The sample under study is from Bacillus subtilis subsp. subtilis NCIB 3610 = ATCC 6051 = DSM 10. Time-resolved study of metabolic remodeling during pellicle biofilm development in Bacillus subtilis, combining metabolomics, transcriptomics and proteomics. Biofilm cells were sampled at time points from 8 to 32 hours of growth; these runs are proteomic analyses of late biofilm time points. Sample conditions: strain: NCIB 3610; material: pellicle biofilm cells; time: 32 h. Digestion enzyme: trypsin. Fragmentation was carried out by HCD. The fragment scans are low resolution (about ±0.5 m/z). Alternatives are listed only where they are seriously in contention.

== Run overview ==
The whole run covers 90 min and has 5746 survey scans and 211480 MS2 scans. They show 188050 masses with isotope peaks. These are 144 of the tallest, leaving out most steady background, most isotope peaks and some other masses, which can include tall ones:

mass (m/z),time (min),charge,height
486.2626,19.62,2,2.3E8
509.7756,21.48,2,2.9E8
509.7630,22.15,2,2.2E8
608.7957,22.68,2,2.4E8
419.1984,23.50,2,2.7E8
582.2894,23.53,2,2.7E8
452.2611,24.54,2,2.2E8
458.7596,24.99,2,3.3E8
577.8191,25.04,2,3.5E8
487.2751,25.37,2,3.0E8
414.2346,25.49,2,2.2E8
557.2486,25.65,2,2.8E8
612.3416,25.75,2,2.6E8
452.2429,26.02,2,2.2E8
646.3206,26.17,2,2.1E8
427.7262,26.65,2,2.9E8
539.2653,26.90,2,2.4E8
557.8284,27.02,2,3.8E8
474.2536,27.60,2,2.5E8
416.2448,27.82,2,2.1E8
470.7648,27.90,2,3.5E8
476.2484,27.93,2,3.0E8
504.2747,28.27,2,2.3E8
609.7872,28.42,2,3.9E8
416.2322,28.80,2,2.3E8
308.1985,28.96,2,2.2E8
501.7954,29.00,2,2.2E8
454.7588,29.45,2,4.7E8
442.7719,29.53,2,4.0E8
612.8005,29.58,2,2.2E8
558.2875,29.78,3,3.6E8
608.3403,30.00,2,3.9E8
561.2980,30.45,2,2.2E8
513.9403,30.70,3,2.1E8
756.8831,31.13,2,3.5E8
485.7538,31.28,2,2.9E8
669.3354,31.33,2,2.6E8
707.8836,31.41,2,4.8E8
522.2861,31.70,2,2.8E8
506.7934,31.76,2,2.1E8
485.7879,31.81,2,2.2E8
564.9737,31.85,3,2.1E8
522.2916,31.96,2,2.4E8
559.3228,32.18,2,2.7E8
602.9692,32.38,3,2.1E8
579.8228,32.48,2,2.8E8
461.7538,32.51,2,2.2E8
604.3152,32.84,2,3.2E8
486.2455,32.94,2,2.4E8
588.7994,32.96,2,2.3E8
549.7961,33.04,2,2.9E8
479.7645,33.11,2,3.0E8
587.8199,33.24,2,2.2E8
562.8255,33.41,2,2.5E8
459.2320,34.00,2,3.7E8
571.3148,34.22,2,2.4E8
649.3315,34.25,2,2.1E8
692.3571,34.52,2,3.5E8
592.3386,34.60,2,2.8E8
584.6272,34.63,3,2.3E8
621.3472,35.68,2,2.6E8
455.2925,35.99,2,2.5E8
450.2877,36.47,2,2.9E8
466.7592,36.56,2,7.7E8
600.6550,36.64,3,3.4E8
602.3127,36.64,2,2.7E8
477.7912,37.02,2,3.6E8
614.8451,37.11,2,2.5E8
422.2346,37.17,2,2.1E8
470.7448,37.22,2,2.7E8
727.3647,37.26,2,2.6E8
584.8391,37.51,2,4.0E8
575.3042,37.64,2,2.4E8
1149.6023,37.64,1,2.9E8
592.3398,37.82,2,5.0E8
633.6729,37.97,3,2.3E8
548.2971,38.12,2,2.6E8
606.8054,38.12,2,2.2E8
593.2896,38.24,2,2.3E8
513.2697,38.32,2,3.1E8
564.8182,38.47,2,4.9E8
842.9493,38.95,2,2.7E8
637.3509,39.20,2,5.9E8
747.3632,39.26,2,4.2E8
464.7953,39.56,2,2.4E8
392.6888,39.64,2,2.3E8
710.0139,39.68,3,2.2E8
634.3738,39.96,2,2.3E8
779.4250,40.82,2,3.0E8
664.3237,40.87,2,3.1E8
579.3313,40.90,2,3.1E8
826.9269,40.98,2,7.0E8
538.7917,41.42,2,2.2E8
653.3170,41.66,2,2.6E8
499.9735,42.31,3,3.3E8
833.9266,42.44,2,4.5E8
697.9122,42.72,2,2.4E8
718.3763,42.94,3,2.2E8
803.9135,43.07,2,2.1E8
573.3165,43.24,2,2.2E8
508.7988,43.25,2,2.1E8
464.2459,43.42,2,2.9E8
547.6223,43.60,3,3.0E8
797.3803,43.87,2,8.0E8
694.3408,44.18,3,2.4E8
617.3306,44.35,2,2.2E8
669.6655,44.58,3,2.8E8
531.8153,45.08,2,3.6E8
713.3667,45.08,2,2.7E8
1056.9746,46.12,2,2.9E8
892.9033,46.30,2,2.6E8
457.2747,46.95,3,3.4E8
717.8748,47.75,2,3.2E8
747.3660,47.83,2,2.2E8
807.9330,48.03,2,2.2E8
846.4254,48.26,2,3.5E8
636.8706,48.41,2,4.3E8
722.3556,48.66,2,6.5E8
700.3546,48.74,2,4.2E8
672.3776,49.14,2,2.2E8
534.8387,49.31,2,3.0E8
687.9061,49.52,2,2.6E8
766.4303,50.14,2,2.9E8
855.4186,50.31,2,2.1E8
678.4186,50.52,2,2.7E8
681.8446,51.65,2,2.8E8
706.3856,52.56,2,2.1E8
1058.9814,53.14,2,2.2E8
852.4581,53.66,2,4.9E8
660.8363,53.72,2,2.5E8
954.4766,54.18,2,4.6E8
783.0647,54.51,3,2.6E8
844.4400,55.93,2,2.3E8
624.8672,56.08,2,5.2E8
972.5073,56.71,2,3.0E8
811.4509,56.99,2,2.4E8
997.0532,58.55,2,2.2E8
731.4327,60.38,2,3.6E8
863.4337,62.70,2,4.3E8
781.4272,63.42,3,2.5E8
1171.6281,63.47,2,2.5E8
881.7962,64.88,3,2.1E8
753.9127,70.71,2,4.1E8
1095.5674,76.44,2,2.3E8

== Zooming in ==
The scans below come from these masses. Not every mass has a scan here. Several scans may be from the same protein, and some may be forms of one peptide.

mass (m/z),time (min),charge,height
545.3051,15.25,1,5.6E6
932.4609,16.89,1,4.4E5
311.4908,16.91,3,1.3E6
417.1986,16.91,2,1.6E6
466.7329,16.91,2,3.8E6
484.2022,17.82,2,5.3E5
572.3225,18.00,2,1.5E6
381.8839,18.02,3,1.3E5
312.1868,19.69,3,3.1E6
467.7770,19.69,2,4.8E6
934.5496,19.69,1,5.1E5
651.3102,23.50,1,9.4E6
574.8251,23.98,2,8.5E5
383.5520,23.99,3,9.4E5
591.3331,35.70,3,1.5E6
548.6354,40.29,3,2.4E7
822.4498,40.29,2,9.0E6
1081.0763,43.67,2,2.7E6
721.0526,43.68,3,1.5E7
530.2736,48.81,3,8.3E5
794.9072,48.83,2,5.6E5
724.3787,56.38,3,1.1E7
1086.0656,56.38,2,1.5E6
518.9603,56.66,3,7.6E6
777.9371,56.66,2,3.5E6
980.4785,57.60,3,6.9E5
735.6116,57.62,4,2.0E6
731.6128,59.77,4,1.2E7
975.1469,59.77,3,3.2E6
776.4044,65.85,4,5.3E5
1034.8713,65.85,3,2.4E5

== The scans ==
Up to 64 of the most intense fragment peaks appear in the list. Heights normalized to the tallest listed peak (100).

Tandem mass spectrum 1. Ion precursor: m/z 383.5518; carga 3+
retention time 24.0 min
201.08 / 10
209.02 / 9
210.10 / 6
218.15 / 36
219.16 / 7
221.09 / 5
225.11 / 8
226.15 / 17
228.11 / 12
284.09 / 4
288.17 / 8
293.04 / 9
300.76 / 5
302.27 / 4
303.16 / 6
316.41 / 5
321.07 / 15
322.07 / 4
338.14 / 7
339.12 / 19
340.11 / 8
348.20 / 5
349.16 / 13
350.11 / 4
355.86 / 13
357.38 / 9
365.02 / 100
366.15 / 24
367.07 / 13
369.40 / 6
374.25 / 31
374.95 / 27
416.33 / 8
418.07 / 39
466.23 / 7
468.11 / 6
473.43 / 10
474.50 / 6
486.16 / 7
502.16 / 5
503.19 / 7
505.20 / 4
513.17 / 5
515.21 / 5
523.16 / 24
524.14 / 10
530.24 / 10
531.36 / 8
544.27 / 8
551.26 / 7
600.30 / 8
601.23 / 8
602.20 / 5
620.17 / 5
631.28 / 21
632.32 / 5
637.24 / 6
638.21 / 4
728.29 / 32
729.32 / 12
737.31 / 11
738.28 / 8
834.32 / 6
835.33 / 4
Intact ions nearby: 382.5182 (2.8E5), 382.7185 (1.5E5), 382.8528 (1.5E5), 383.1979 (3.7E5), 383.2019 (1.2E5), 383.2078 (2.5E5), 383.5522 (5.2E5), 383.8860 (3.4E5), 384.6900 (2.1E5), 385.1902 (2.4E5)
Ions assigned:
y3 +IRK 416.33
y4 +Q 544.27
y5 +S 631.28
y6 +P 728.29
y6^2+ 365.02
b2 +SL 201.08
y6-H2O^2+ 355.86
y5 isotope 632.32
y6 isotope 729.32
Sequence: SLGYPSQIRK - 0.99
From: 3-dehydroquinate synthase (aroB, P31102)

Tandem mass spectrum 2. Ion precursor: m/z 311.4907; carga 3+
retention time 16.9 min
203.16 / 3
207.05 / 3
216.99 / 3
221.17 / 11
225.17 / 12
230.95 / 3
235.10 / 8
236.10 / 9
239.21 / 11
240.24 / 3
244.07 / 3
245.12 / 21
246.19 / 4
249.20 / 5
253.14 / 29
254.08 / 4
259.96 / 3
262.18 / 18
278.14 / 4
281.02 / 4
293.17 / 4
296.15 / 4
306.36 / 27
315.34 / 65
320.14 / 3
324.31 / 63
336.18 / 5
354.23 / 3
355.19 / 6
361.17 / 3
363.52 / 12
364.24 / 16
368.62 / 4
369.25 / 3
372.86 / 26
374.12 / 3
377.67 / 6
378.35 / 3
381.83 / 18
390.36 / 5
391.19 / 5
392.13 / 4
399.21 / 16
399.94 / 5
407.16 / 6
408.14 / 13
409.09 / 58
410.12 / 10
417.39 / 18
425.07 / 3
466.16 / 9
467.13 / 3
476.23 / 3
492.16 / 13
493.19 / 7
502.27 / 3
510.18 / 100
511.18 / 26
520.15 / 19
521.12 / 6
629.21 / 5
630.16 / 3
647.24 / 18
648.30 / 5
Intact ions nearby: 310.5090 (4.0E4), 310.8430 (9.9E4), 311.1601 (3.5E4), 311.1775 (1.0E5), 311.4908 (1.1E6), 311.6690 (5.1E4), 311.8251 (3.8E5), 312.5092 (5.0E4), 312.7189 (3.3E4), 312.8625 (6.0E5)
Ions assigned:
y2 +SR 262.18
y3 +F 409.09
y4 +T 510.18
y5 +H 647.24
y5^2+ 324.31
y6^2+ +D 381.83
y7^2+ +A 417.39
y2-NH3 245.12
y3 isotope 410.12
y4 isotope 511.18
y5 isotope 648.30
Sequence: VADHTFSR - 0.99
From: 3-dehydroquinate synthase (aroB, P31102)

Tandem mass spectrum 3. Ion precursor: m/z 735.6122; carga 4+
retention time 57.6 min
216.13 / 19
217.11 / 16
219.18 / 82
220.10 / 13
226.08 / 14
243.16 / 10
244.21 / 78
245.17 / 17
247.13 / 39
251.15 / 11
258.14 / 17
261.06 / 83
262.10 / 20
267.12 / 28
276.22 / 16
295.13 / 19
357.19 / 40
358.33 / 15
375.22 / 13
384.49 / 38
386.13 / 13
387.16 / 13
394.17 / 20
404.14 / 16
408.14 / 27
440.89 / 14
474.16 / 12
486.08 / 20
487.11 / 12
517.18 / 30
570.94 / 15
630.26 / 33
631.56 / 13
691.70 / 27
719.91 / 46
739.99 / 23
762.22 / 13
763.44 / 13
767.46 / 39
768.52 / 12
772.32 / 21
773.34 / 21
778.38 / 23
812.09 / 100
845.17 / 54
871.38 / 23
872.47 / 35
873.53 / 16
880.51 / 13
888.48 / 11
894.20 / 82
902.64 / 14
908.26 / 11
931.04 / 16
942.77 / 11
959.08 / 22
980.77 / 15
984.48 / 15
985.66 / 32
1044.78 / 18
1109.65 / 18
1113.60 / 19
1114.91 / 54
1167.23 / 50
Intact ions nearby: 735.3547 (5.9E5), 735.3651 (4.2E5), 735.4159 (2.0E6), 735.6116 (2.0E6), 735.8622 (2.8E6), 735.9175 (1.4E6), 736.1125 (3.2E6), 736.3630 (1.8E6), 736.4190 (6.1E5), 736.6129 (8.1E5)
Ions assigned:
y2 +EK 276.22
y3 +Q 404.14
y4 +L 517.18
y5 +L 630.26
y6 +H 767.46
y6^2+ 384.49
y7 +L 880.51
y7^2+ 440.89
y9^2+ +EM 570.94
y17^2+ 1044.78
y18^3+ +E 739.99
y20^3+ +TD 812.09
b2 +IM[+15.9949] 261.06
b3 +F 408.14
y2-H2O 258.14
y3-H2O 386.13
y3-NH3 387.16
y6 isotope 768.52
Sequence: IM[+15.9949]FVTDEEVDRLYGDEMLHLLQEK - 0.95
From: 3-dehydroquinate synthase (aroB, P31102)

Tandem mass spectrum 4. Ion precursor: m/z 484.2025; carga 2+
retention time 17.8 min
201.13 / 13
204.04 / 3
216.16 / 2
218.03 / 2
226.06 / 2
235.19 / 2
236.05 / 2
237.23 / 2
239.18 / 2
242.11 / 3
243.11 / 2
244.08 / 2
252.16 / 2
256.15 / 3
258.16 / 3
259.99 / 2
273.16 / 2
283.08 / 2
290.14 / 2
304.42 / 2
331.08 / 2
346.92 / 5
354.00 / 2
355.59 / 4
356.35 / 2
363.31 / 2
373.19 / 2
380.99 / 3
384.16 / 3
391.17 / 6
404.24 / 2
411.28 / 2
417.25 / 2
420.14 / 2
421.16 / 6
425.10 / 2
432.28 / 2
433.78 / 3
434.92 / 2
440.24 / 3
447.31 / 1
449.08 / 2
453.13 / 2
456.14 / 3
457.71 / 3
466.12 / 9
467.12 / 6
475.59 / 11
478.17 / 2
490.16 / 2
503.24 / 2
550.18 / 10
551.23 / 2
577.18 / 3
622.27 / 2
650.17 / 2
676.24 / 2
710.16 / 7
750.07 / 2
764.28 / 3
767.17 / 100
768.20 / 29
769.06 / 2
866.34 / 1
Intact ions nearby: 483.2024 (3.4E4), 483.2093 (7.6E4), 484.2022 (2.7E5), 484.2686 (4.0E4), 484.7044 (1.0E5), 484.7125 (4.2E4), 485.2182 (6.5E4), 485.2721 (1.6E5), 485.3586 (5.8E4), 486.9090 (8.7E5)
Ions assigned:
y2 +DR 290.14
y3 +M 421.16
y4 +E 550.18
y5 +C[+57.0215] 710.16
y5^2+ 355.59
y6 +G 767.17
y6^2+ 384.16
y7^2+ +V 433.78
b2 +TV 201.13
b3 +G 258.16
y2-NH3 273.16
y4 isotope 551.23
y6 isotope 768.20
Sequence: TVGC[+57.0215]EMDR - 0.99
From: 3-dehydroquinate synthase (aroB, P31102)

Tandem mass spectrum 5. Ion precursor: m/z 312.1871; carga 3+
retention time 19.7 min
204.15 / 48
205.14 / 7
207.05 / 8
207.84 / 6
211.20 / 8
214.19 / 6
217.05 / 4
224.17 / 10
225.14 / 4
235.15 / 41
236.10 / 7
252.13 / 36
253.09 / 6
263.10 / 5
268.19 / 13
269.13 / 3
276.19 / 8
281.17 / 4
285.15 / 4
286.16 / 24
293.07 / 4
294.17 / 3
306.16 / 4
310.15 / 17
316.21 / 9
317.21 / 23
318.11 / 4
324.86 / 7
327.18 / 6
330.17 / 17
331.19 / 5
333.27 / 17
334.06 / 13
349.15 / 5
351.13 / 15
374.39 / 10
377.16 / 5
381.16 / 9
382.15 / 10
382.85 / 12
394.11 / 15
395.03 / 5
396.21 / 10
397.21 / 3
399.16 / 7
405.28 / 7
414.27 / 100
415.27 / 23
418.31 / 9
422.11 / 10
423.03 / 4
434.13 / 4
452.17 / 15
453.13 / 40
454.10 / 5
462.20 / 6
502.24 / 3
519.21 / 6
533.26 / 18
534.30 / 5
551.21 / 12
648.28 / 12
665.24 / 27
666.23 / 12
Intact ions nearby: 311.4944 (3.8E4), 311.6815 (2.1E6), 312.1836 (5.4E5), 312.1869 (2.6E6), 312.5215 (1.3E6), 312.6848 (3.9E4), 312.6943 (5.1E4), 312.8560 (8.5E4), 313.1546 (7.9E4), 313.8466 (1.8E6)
Ions assigned:
y2 +GK 204.15
y3 +L 317.21
y4 +P 414.27
y5^2+ +H 276.19
y6^2+ +N 333.27
y7^2+ +V 382.85
y8^2+ +A 418.31
b6^2+ 310.15
b3-H2O or b5-H2O^2+ 252.13
y4 isotope 415.27
Sequence: VAVNHPLGK - 0.99
From: 3-dehydroquinate synthase (aroB, P31102)

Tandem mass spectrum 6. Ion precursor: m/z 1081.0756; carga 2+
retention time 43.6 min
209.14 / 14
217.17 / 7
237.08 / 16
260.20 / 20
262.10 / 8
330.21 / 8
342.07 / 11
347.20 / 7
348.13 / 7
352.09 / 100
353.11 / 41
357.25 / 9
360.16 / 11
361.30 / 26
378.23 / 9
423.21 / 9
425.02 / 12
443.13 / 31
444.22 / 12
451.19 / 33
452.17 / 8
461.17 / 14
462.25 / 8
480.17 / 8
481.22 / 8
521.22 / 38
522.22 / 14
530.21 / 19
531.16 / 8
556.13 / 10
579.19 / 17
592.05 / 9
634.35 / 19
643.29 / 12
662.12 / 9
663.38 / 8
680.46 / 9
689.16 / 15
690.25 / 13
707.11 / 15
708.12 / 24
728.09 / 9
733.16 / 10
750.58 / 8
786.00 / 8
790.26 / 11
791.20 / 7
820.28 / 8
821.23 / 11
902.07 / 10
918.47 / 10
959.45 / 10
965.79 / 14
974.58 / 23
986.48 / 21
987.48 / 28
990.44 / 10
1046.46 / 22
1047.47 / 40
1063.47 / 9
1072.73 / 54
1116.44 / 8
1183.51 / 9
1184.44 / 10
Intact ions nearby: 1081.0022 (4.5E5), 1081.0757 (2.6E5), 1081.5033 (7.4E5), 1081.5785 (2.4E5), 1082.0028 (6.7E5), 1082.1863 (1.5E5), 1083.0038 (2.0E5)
Ions assigned:
y5 530.21
y6 +I 643.29
y7 +F 790.26
y9 +PV 986.48
b3 +TLH 352.09
b4 +V 451.19
b5 +Q 579.19
b6-NH3 663.38
b8-H2O 820.28
a4 423.21
b4 isotope 452.17
y5 isotope 531.16
y7 isotope 791.20
Sequence: TLHVQTASSSYPVFIGQGIR - 0.90
From: 3-dehydroquinate synthase (aroB, P31102)

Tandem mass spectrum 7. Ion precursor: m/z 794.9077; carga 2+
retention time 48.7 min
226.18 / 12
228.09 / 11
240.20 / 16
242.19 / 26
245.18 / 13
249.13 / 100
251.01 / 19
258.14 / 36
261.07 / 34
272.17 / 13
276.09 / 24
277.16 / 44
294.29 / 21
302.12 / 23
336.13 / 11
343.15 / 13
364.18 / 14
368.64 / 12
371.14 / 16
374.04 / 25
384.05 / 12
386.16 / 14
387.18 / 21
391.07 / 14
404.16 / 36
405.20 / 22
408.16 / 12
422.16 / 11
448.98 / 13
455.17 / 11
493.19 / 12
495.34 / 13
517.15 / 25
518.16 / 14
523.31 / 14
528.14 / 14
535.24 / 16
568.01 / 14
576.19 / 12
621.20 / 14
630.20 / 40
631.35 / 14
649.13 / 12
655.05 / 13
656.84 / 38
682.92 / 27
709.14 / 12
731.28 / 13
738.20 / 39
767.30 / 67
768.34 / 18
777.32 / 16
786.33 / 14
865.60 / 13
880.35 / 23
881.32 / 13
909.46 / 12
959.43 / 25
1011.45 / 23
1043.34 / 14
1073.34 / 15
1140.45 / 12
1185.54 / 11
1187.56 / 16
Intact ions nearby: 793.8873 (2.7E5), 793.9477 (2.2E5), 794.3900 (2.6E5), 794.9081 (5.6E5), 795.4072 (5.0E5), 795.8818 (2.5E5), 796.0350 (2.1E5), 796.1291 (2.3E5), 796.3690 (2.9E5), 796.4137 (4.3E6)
Relative to scan 3, this peptide measures about 1350.62 Da lighter. Recurring here: that scan's y2, y3, y4, y5, y6 and y7.
Ions assigned:
y2 +EK 276.09
y3 +Q 404.16
y4 +L 517.15
y5 +L 630.20
y6 +H 767.30
y7 +L 880.35
y8 +M 1011.45
y9 +E 1140.45
y11^2+ +GD 656.84
y12^2+ +Y 738.20
b2 +LY 277.16
b4 +GD 448.98
b6 +EM 709.14
b8 +LH 959.43
b10 +LL 1185.54
a2 249.13
y5 isotope 631.35
y6 isotope 768.34
y7 isotope 881.32
Sequence: LYGDEMLHLLQEK - 0.99
From: 3-dehydroquinate synthase (aroB, P31102)

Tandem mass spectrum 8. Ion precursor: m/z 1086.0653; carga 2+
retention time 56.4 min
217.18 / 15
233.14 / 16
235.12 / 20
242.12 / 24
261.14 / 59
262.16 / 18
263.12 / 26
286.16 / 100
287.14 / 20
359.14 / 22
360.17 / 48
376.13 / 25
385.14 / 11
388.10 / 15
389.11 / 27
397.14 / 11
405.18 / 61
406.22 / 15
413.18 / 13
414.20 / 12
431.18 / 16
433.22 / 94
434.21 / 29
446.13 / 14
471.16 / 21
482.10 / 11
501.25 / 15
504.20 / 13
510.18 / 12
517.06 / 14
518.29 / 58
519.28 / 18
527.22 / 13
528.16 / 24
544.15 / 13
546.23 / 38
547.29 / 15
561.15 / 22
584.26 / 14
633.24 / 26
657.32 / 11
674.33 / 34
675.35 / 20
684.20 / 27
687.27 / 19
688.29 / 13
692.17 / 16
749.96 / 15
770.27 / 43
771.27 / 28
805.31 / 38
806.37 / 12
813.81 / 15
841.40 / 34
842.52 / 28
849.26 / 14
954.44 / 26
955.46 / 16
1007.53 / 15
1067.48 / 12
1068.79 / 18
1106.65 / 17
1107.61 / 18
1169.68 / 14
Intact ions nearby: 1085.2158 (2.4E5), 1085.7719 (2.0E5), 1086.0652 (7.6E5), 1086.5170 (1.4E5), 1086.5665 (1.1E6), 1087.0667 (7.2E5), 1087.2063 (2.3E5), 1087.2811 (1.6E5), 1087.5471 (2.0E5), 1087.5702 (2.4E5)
Ions assigned:
y3 +GGK 261.14
y4 +V 360.17
y5 +A 431.18
y6 +S 518.29
y7 +D 633.24
y8 +H 770.27
y9 +A 841.40
y10 +L 954.44
y11 +L 1067.48
b3 +GID 286.16
b4 +F 433.22
b5 +I 546.23
b6 +Q 674.33
b7 +M 805.31
y5-H2O 413.18
y6-NH3 501.25
b5-H2O 528.16
b6-NH3 657.32
a4 405.18
b4 isotope 434.21
y6 isotope 519.28
b5 isotope 547.29
b6 isotope 675.35
b7 isotope 806.37
y10 isotope 955.46
Sequence: GIDFIQMPTTLLAHDSAVGGK - 0.99
From: 3-dehydroquinate synthase (aroB, P31102)

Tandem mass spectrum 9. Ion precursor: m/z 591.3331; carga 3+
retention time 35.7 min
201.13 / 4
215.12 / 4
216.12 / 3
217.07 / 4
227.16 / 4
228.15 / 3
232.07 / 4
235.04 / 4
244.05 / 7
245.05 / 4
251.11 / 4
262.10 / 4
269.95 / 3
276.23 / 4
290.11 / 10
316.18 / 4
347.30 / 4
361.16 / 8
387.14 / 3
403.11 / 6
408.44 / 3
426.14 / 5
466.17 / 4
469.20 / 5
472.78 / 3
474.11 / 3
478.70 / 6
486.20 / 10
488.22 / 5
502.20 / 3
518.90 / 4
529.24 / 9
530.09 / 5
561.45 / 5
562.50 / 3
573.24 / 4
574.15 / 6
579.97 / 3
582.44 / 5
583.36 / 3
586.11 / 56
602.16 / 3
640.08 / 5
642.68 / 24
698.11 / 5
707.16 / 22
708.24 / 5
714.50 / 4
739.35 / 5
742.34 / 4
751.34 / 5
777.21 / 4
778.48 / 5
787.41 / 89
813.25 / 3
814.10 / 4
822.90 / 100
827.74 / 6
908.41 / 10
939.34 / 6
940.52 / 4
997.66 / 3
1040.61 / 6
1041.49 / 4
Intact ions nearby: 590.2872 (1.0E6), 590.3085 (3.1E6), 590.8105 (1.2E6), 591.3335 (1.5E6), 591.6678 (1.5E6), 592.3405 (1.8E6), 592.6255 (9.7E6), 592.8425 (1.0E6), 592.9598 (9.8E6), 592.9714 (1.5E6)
Ions assigned:
y2 +TR 276.23
y4 +PL 486.20
y9^2+ 529.24
y10^2+ +L 586.11
y11^2+ +L 642.68
y12^2+ +E 707.16
y13^2+ +C[+57.0215] 787.41
y14^2+ +A 822.90
b5 602.16
Sequence: KAC[+57.0215]ELLTSLNRPLTR - 0.99
From: 3-dehydroquinate synthase (aroB, P31102)

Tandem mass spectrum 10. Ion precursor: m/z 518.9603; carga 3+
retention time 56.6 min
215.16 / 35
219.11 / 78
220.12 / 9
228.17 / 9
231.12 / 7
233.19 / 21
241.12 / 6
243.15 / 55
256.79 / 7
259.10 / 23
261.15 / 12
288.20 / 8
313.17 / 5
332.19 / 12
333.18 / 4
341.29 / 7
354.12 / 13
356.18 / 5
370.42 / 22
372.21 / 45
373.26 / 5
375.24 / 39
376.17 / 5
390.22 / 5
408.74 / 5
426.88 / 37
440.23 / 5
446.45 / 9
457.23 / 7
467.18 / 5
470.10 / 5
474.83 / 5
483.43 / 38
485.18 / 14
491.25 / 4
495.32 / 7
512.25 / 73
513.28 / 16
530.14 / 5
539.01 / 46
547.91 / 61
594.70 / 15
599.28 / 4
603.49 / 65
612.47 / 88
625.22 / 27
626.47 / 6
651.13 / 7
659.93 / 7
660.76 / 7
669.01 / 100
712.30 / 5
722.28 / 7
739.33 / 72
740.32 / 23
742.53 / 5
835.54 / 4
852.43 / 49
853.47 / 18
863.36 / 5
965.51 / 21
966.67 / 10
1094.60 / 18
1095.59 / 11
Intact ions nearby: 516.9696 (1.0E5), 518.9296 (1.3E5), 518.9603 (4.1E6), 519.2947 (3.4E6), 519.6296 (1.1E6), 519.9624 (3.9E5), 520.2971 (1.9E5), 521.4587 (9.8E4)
Ions assigned:
y2 +LR 288.20
y3 +S 375.24
y4 +H 512.25
y4^2+ 256.79
y5^2+ +I 313.17
y6 +N 739.33
y6^2+ 370.42
y7 +L 852.43
y7^2+ 426.88
y8 +L 965.51
y8^2+ 483.43
y9 +E 1094.60
y9^2+ 547.91
y10^2+ +E 612.47
y11^2+ +L 669.01
y11^3+ 446.45
y12^2+ +F 742.53
b2 +AF 219.11
b3 +L 332.19
y11-H2O^2+ 659.93
y5 or b11-H2O^2+ 625.22
y3 isotope 376.17
y4 isotope 513.28
y6 isotope 740.32
y7 isotope 853.47
y8 isotope 966.67
y9 isotope 1095.59
Sequence: AFLEELLNIHSLR - 0.99
From: 3-dehydroquinate synthase (aroB, P31102)

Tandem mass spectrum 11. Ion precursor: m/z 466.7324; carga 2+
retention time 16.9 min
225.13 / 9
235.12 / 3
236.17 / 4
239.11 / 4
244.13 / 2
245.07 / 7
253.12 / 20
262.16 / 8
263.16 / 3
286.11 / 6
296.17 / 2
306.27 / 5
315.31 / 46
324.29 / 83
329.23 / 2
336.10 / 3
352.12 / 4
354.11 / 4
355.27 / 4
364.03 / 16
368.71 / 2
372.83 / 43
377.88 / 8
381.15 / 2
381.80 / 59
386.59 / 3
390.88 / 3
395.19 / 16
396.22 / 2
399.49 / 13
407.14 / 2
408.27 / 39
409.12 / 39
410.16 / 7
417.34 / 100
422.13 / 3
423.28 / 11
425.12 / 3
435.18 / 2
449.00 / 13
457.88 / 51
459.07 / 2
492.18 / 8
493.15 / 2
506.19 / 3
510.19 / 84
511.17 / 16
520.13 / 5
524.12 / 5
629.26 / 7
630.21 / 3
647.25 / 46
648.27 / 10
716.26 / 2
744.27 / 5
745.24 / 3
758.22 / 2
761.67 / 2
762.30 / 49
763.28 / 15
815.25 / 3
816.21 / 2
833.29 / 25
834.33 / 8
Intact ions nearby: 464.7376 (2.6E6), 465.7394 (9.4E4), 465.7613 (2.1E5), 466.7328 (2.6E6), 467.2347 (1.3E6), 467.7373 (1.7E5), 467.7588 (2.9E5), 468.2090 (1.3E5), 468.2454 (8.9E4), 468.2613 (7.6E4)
Same neutral mass as scan 2, at another charge and at about the same time. The peaks in common include scan 2's y2, y3, y4, y5, y5^2+, y6^2+ and y7^2+.
Ions assigned:
y2 +SR 262.16
y3 +F 409.12
y4 +T 510.19
y5 +H 647.25
y5^2+ 324.29
y6 +D 762.30
y6^2+ 381.80
y7 +A 833.29
y7^2+ 417.34
b3 +VAD 286.11
b5 +HT 524.12
b7 +FS 758.22
y2-H2O 244.13
y2-NH3 245.07
y4-H2O 492.18
y5-H2O 629.26
y6-H2O 744.27
y7-H2O 815.25
b5-H2O 506.19
parent-H2O^2+ 457.88
y3 isotope 410.16
y4 isotope 511.17
y5 isotope 648.27
y6 isotope 763.28
y7 isotope 834.33
Sequence: VADHTFSR - 0.99
From: 3-dehydroquinate synthase (aroB, P31102)

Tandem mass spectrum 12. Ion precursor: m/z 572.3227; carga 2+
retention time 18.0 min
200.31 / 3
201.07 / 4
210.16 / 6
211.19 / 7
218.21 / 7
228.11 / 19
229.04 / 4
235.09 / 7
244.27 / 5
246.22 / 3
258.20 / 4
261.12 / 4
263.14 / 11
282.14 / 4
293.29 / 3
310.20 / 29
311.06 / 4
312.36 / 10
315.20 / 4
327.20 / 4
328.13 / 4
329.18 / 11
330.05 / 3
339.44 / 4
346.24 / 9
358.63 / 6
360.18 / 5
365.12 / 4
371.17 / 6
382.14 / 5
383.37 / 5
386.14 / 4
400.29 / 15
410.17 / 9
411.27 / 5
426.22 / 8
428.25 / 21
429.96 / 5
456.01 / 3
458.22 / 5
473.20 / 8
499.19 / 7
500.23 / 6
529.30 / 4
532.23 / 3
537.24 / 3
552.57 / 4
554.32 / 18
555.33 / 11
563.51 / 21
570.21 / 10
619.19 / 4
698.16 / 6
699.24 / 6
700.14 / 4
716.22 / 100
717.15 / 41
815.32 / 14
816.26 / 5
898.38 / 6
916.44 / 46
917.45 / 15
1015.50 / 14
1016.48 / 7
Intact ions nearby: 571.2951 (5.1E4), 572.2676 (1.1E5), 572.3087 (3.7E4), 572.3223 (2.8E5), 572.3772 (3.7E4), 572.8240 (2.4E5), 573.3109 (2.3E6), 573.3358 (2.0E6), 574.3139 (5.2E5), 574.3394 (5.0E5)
Ions assigned:
y2 +AK 218.21
y3 +Q 346.24
y5 +GE 532.23
y6 +S 619.19
y6^2+ 310.20
y7 +P 716.22
y7^2+ 358.63
y8 +V 815.32
y9 +T 916.44
y10 +V 1015.50
b2 +KV 228.11
b3 +T 329.18
b4 +V 428.25
b5^2+ +P 263.14
y2-NH3 201.07
y3-H2O 328.13
y4-NH3 458.22
b2-H2O 210.16
b2-NH3 211.19
b4-H2O 410.17
a4 400.29
parent-H2O^2+ 563.51
y7 isotope 717.15
y8 isotope 816.26
y9 isotope 917.45
y10 isotope 1016.48
Sequence: KVTVPSGEQAK - 0.99
From: 3-dehydroquinate synthase (aroB, P31102)

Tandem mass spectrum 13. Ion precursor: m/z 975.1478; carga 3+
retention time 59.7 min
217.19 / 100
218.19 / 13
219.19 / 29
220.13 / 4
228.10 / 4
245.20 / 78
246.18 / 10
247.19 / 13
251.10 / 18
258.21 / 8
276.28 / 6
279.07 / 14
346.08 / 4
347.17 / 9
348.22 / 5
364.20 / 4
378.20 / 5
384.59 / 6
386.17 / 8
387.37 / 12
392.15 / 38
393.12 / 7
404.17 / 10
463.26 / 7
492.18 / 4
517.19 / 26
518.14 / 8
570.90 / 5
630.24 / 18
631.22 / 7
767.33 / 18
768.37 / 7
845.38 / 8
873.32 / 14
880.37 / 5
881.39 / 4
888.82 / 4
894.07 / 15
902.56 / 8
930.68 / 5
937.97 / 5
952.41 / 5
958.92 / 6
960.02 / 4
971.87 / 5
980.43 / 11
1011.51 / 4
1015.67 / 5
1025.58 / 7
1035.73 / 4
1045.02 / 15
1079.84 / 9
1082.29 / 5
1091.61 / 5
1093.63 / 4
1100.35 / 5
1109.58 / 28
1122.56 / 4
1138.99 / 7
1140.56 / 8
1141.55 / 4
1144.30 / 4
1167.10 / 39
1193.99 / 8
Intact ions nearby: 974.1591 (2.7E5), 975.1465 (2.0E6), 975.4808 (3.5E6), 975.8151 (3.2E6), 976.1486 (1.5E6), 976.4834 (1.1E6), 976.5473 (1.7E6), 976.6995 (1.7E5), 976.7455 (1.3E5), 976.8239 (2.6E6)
Compared with scan 3, this peptide measures about 16.00 Da lighter. The peaks in common include scan 3's y3, y4, y5, y6, y7 and y17^2+. Moved by the same mass: that scan's b2 to 245.20, b3 to 392.15.
Ions assigned:
y3 +QEK 404.17
y4 +L 517.19
y5 +L 630.24
y6 +H 767.33
y7 +L 880.37
y8 +M 1011.51
y9 +E 1140.56
y14^2+ 873.32
y16^2+ +VD 980.43
y17^2+ +E 1045.02
y22^3+ 894.07
b2 +IM 245.20
b3 +F 392.15
y3-H2O 386.17
y9-H2O 1122.56
a2 217.19
a3 364.20
b3 isotope 393.12
y4 isotope 518.14
y5 isotope 631.22
y6 isotope 768.37
y9 isotope 1141.55
Sequence: IMFVTDEEVDRLYGDEMLHLLQEK - 0.99
From: 3-dehydroquinate synthase (aroB, P31102)

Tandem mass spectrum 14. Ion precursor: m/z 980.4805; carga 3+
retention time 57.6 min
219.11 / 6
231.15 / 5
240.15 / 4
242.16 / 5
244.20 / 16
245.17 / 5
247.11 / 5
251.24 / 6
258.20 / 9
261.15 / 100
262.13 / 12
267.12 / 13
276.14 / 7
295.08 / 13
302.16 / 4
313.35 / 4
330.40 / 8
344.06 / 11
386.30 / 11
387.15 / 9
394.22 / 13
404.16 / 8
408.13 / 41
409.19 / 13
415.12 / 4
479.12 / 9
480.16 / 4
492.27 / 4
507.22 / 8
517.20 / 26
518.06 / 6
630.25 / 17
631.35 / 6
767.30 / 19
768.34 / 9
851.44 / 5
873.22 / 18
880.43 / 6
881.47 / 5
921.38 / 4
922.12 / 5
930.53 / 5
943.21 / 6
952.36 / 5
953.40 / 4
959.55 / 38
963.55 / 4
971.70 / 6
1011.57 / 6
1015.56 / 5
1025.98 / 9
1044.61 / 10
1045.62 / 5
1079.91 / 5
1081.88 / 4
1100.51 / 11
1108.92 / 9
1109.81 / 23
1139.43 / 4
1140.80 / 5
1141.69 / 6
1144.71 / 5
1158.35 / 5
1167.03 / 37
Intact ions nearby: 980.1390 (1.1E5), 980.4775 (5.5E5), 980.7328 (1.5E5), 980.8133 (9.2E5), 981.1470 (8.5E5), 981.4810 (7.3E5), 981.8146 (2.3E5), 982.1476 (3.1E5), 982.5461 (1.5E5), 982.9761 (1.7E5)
Same neutral mass as scan 3, at another charge and at about the same time. Recurring here: scan 3's b3, y2, y3, y4, y5, y6, y7 and y17^2+.
Ions assigned:
y2 +EK 276.14
y3 +Q 404.16
y4 +L 517.20
y5 +L 630.25
y6 +H 767.30
y7 +L 880.43
y8 +M 1011.57
y14^2+ 873.22
y15^2+ +D 930.53
y17^2+ +EV 1044.61
y18^2+ +E 1108.92
y19^2+ +D 1167.03
b2 +IM[+15.9949] 261.15
b3 +F 408.13
b4 +V 507.22
y2-H2O 258.20
a4 479.12
y18-NH3^2+ or y18-H2O^2+ 1100.51
b3 isotope 409.19
y4 isotope 518.06
y5 isotope 631.35
y6 isotope 768.34
Sequence: IM[+15.9949]FVTDEEVDRLYGDEMLHLLQEK - 0.99
From: 3-dehydroquinate synthase (aroB, P31102)

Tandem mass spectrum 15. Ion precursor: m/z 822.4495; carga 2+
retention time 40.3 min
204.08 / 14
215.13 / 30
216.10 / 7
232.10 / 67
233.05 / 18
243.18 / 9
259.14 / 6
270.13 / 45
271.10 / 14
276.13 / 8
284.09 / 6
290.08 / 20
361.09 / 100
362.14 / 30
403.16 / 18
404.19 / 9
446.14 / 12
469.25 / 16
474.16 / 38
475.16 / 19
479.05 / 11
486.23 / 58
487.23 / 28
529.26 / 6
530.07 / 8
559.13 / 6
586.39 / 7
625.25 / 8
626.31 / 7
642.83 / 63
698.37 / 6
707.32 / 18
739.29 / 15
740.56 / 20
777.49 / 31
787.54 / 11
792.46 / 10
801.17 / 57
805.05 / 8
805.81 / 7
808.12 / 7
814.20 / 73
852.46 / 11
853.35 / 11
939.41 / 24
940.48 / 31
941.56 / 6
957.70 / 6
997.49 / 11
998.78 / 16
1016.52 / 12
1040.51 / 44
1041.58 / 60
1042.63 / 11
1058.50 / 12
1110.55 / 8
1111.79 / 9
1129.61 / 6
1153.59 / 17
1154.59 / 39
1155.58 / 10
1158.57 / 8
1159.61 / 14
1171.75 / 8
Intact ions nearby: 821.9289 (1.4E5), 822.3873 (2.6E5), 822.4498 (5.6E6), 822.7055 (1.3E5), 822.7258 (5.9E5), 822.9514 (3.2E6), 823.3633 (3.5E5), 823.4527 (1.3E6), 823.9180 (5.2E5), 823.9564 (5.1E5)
Against scan 9, this peptide measures about 128.09 Da lighter. Recurring here: scan 9's y2, y4, y9^2+ and y11^2+. Shifted by that mass: that scan's b5 to 474.16 (b4 here).
Ions assigned:
y2 +TR 276.13
y4 +PL 486.23
y8^2+ 479.05
y9^2+ +T 529.26
y11^2+ +LL 642.83
b2 +AC[+57.0215] 232.10
b3 +E 361.09
b4 +L 474.16
b10 1158.57
y2-NH3 259.14
y4-NH3 469.25
y7-NH3 852.46
y9-NH3 1040.51
a2 204.08
a4 446.14
a5 559.13
b3 isotope 362.14
Sequence: AC[+57.0215]ELLTSLNRPLTR - 0.99
From: 3-dehydroquinate synthase (aroB, P31102)

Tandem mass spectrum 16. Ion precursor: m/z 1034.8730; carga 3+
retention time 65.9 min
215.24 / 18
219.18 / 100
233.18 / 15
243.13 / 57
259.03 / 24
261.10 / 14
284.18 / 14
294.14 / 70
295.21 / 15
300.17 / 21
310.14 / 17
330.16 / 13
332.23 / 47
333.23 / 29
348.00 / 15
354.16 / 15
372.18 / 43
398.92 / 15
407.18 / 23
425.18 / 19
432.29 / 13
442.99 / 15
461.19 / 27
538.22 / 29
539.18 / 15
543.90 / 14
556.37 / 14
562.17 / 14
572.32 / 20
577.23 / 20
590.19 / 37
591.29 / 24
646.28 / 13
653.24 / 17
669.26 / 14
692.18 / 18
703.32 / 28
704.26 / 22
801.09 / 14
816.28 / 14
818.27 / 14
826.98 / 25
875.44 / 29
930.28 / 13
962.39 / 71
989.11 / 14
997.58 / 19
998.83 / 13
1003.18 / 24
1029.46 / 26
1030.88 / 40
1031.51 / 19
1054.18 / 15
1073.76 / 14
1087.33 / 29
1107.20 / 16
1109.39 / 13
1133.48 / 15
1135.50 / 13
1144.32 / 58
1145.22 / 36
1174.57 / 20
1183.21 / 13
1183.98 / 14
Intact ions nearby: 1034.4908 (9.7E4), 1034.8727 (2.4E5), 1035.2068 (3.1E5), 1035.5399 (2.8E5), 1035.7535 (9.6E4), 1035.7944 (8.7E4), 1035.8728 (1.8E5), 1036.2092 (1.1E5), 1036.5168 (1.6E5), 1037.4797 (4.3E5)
Against scan 10, this peptide measures about 1547.74 Da heavier. Recurring here: that scan's b2 and b3. Shifted by that mass, divided by the ion's charge: that scan's y4^2+ to 1030.88 (y17^2+ here), y5^2+ to 1087.33 (y18^2+ here), y6^2+ to 1144.32 (y19^2+ here).
Ions assigned:
y2 +FK 294.14
y3 +I 407.18
y4 +M 538.22
y5 +D 653.24
y17^2+ 1030.88
y18^2+ +I 1087.33
y19^2+ +N 1144.32
b2 +AF 219.18
b3 +L 332.23
b4 +E 461.19
b5 +E 590.19
b6 +L 703.32
y16^2+ or y24^3+ 962.39
Sequence: AFLEELLNIHSLRDITNDQLNDMIFK - 0.99
From: 3-dehydroquinate synthase (aroB, P31102)

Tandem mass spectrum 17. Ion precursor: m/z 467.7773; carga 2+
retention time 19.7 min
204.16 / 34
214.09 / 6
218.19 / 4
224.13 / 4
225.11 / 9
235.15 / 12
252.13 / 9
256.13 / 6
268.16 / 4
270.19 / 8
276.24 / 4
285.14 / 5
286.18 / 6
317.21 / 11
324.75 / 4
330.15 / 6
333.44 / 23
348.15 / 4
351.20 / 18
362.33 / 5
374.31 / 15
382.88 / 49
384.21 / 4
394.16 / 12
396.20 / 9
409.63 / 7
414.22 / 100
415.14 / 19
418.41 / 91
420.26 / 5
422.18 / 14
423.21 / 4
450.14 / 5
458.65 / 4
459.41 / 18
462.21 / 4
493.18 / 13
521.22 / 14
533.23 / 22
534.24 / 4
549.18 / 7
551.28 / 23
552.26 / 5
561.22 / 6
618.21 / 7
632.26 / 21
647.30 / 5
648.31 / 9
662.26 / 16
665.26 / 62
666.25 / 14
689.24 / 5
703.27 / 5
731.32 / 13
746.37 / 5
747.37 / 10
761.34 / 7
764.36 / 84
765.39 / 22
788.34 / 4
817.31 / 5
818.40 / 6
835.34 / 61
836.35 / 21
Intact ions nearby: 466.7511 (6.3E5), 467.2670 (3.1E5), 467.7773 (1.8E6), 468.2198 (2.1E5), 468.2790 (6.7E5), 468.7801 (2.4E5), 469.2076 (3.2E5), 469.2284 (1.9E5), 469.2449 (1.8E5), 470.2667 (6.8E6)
The same neutral mass as scan 5, at another charge and at about the same time. The peaks in common include that scan's y2, y3, y4, y7^2+ and y8^2+.
Ions assigned:
y2 +GK 204.16
y3 +L 317.21
y4 +P 414.22
y5 +H 551.28
y6 +N 665.26
y7 +V 764.36
y7^2+ 382.88
y8 +A 835.34
y8^2+ 418.41
b3 +VAV 270.19
b4 +N 384.21
b5 +H 521.22
b6 +P 618.21
b7 +L 731.32
b8 +G 788.34
y4-H2O 396.20
y5-H2O 533.23
y6-H2O 647.30
y6-NH3 648.31
y7-H2O 746.37
y7-NH3 747.37
y8-NH3 818.40
b3-H2O 252.13
a5 493.18
y4 isotope 415.14
y5 isotope 552.26
y6 isotope 666.25
y7 isotope 765.39
y8 isotope 836.35
Sequence: VAVNHPLGK - 0.99
From: 3-dehydroquinate synthase (aroB, P31102)

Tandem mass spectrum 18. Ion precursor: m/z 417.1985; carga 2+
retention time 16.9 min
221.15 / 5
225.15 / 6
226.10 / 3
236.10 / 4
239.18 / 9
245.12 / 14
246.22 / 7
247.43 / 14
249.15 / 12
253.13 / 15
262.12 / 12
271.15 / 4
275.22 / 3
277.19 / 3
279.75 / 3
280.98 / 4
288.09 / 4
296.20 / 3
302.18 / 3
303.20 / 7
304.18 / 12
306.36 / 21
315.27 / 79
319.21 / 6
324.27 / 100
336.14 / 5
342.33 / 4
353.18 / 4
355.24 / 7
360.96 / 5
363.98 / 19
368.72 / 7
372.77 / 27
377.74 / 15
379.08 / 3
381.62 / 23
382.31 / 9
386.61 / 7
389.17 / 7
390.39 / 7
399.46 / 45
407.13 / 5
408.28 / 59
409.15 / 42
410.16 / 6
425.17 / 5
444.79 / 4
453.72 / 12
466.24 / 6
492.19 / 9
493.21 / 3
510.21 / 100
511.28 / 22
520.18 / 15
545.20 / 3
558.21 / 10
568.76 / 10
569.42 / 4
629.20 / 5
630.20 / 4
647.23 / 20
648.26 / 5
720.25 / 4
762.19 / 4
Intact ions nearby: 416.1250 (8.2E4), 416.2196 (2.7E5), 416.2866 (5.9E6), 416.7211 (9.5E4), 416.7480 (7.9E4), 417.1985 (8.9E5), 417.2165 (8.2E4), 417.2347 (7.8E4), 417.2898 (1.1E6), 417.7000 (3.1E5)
Compared with scan 11, the neutral mass is about 99.07 Da lighter. The two peak together, so the shorter may have broken off the longer in the ion source. Recurring here: scan 11's y2, y4, y5, y5^2+ and y6^2+. Moved by the same mass: that scan's b5 to 425.17 (b4 here).
Ions assigned:
y2 +SR 262.12
y4 +TF 510.21
y5 +H 647.23
y5^2+ 324.27
y6^2+ +D 381.62
b4 425.17
y2-NH3 245.12
y4-H2O 492.19
y5-H2O^2+ 315.27
y6-H2O^2+ 372.77
b4-H2O 407.13
parent-H2O^2+ 408.28
y4 isotope 511.28
y5 isotope 648.26
Sequence: ADHTFSR - 0.99
From: 3-dehydroquinate synthase (aroB, P31102)

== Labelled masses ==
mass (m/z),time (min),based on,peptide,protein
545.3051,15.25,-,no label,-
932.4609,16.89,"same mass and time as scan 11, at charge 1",VADHTFSR,aroB
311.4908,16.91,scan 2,VADHTFSR,aroB
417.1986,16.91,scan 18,ADHTFSR,aroB
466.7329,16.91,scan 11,VADHTFSR,aroB
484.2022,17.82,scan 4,TVGC[+57.0215]EMDR,aroB
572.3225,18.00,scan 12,KVTVPSGEQAK,aroB
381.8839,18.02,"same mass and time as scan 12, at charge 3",KVTVPSGEQAK,aroB
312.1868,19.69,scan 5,VAVNHPLGK,aroB
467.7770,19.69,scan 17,VAVNHPLGK,aroB
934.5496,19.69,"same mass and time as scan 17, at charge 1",VAVNHPLGK,aroB
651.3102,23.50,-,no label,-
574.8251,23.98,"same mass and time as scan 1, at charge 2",SLGYPSQIRK,aroB
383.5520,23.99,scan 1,SLGYPSQIRK,aroB
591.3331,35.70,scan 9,KAC[+57.0215]ELLTSLNRPLTR,aroB
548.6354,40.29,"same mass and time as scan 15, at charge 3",AC[+57.0215]ELLTSLNRPLTR,aroB
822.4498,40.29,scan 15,AC[+57.0215]ELLTSLNRPLTR,aroB
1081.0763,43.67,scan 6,TLHVQTASSSYPVFIGQGIR,aroB
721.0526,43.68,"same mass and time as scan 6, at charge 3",TLHVQTASSSYPVFIGQGIR,aroB
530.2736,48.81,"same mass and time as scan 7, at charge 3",LYGDEMLHLLQEK,aroB
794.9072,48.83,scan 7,LYGDEMLHLLQEK,aroB
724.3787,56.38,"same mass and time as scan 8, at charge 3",GIDFIQMPTTLLAHDSAVGGK,aroB
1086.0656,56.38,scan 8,GIDFIQMPTTLLAHDSAVGGK,aroB
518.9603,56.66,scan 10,AFLEELLNIHSLR,aroB
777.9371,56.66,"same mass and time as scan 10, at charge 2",AFLEELLNIHSLR,aroB
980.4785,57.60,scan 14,IM[+15.9949]FVTDEEVDRLYGDEMLHLLQEK,aroB
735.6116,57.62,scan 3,IM[+15.9949]FVTDEEVDRLYGDEMLHLLQEK,aroB
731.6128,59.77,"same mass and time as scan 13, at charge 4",IMFVTDEEVDRLYGDEMLHLLQEK,aroB
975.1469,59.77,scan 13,IMFVTDEEVDRLYGDEMLHLLQEK,aroB
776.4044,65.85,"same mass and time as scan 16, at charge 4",AFLEELLNIHSLRDITNDQLNDMIFK,aroB
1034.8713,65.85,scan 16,AFLEELLNIHSLRDITNDQLNDMIFK,aroB

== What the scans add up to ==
- Scans 1, 2, 3, 4, 5, 6, 7, 8, 9, 10, 11, 12, 13, 14, 15, 16, 17 and 18: 14 peptides of 3-dehydroquinate synthase (aroB, P31102). These scans cover residues 3-22, 24-62, 67-77, 122-151, 195-220, 281-288, 297-306 and 339-346 of its 362 residues.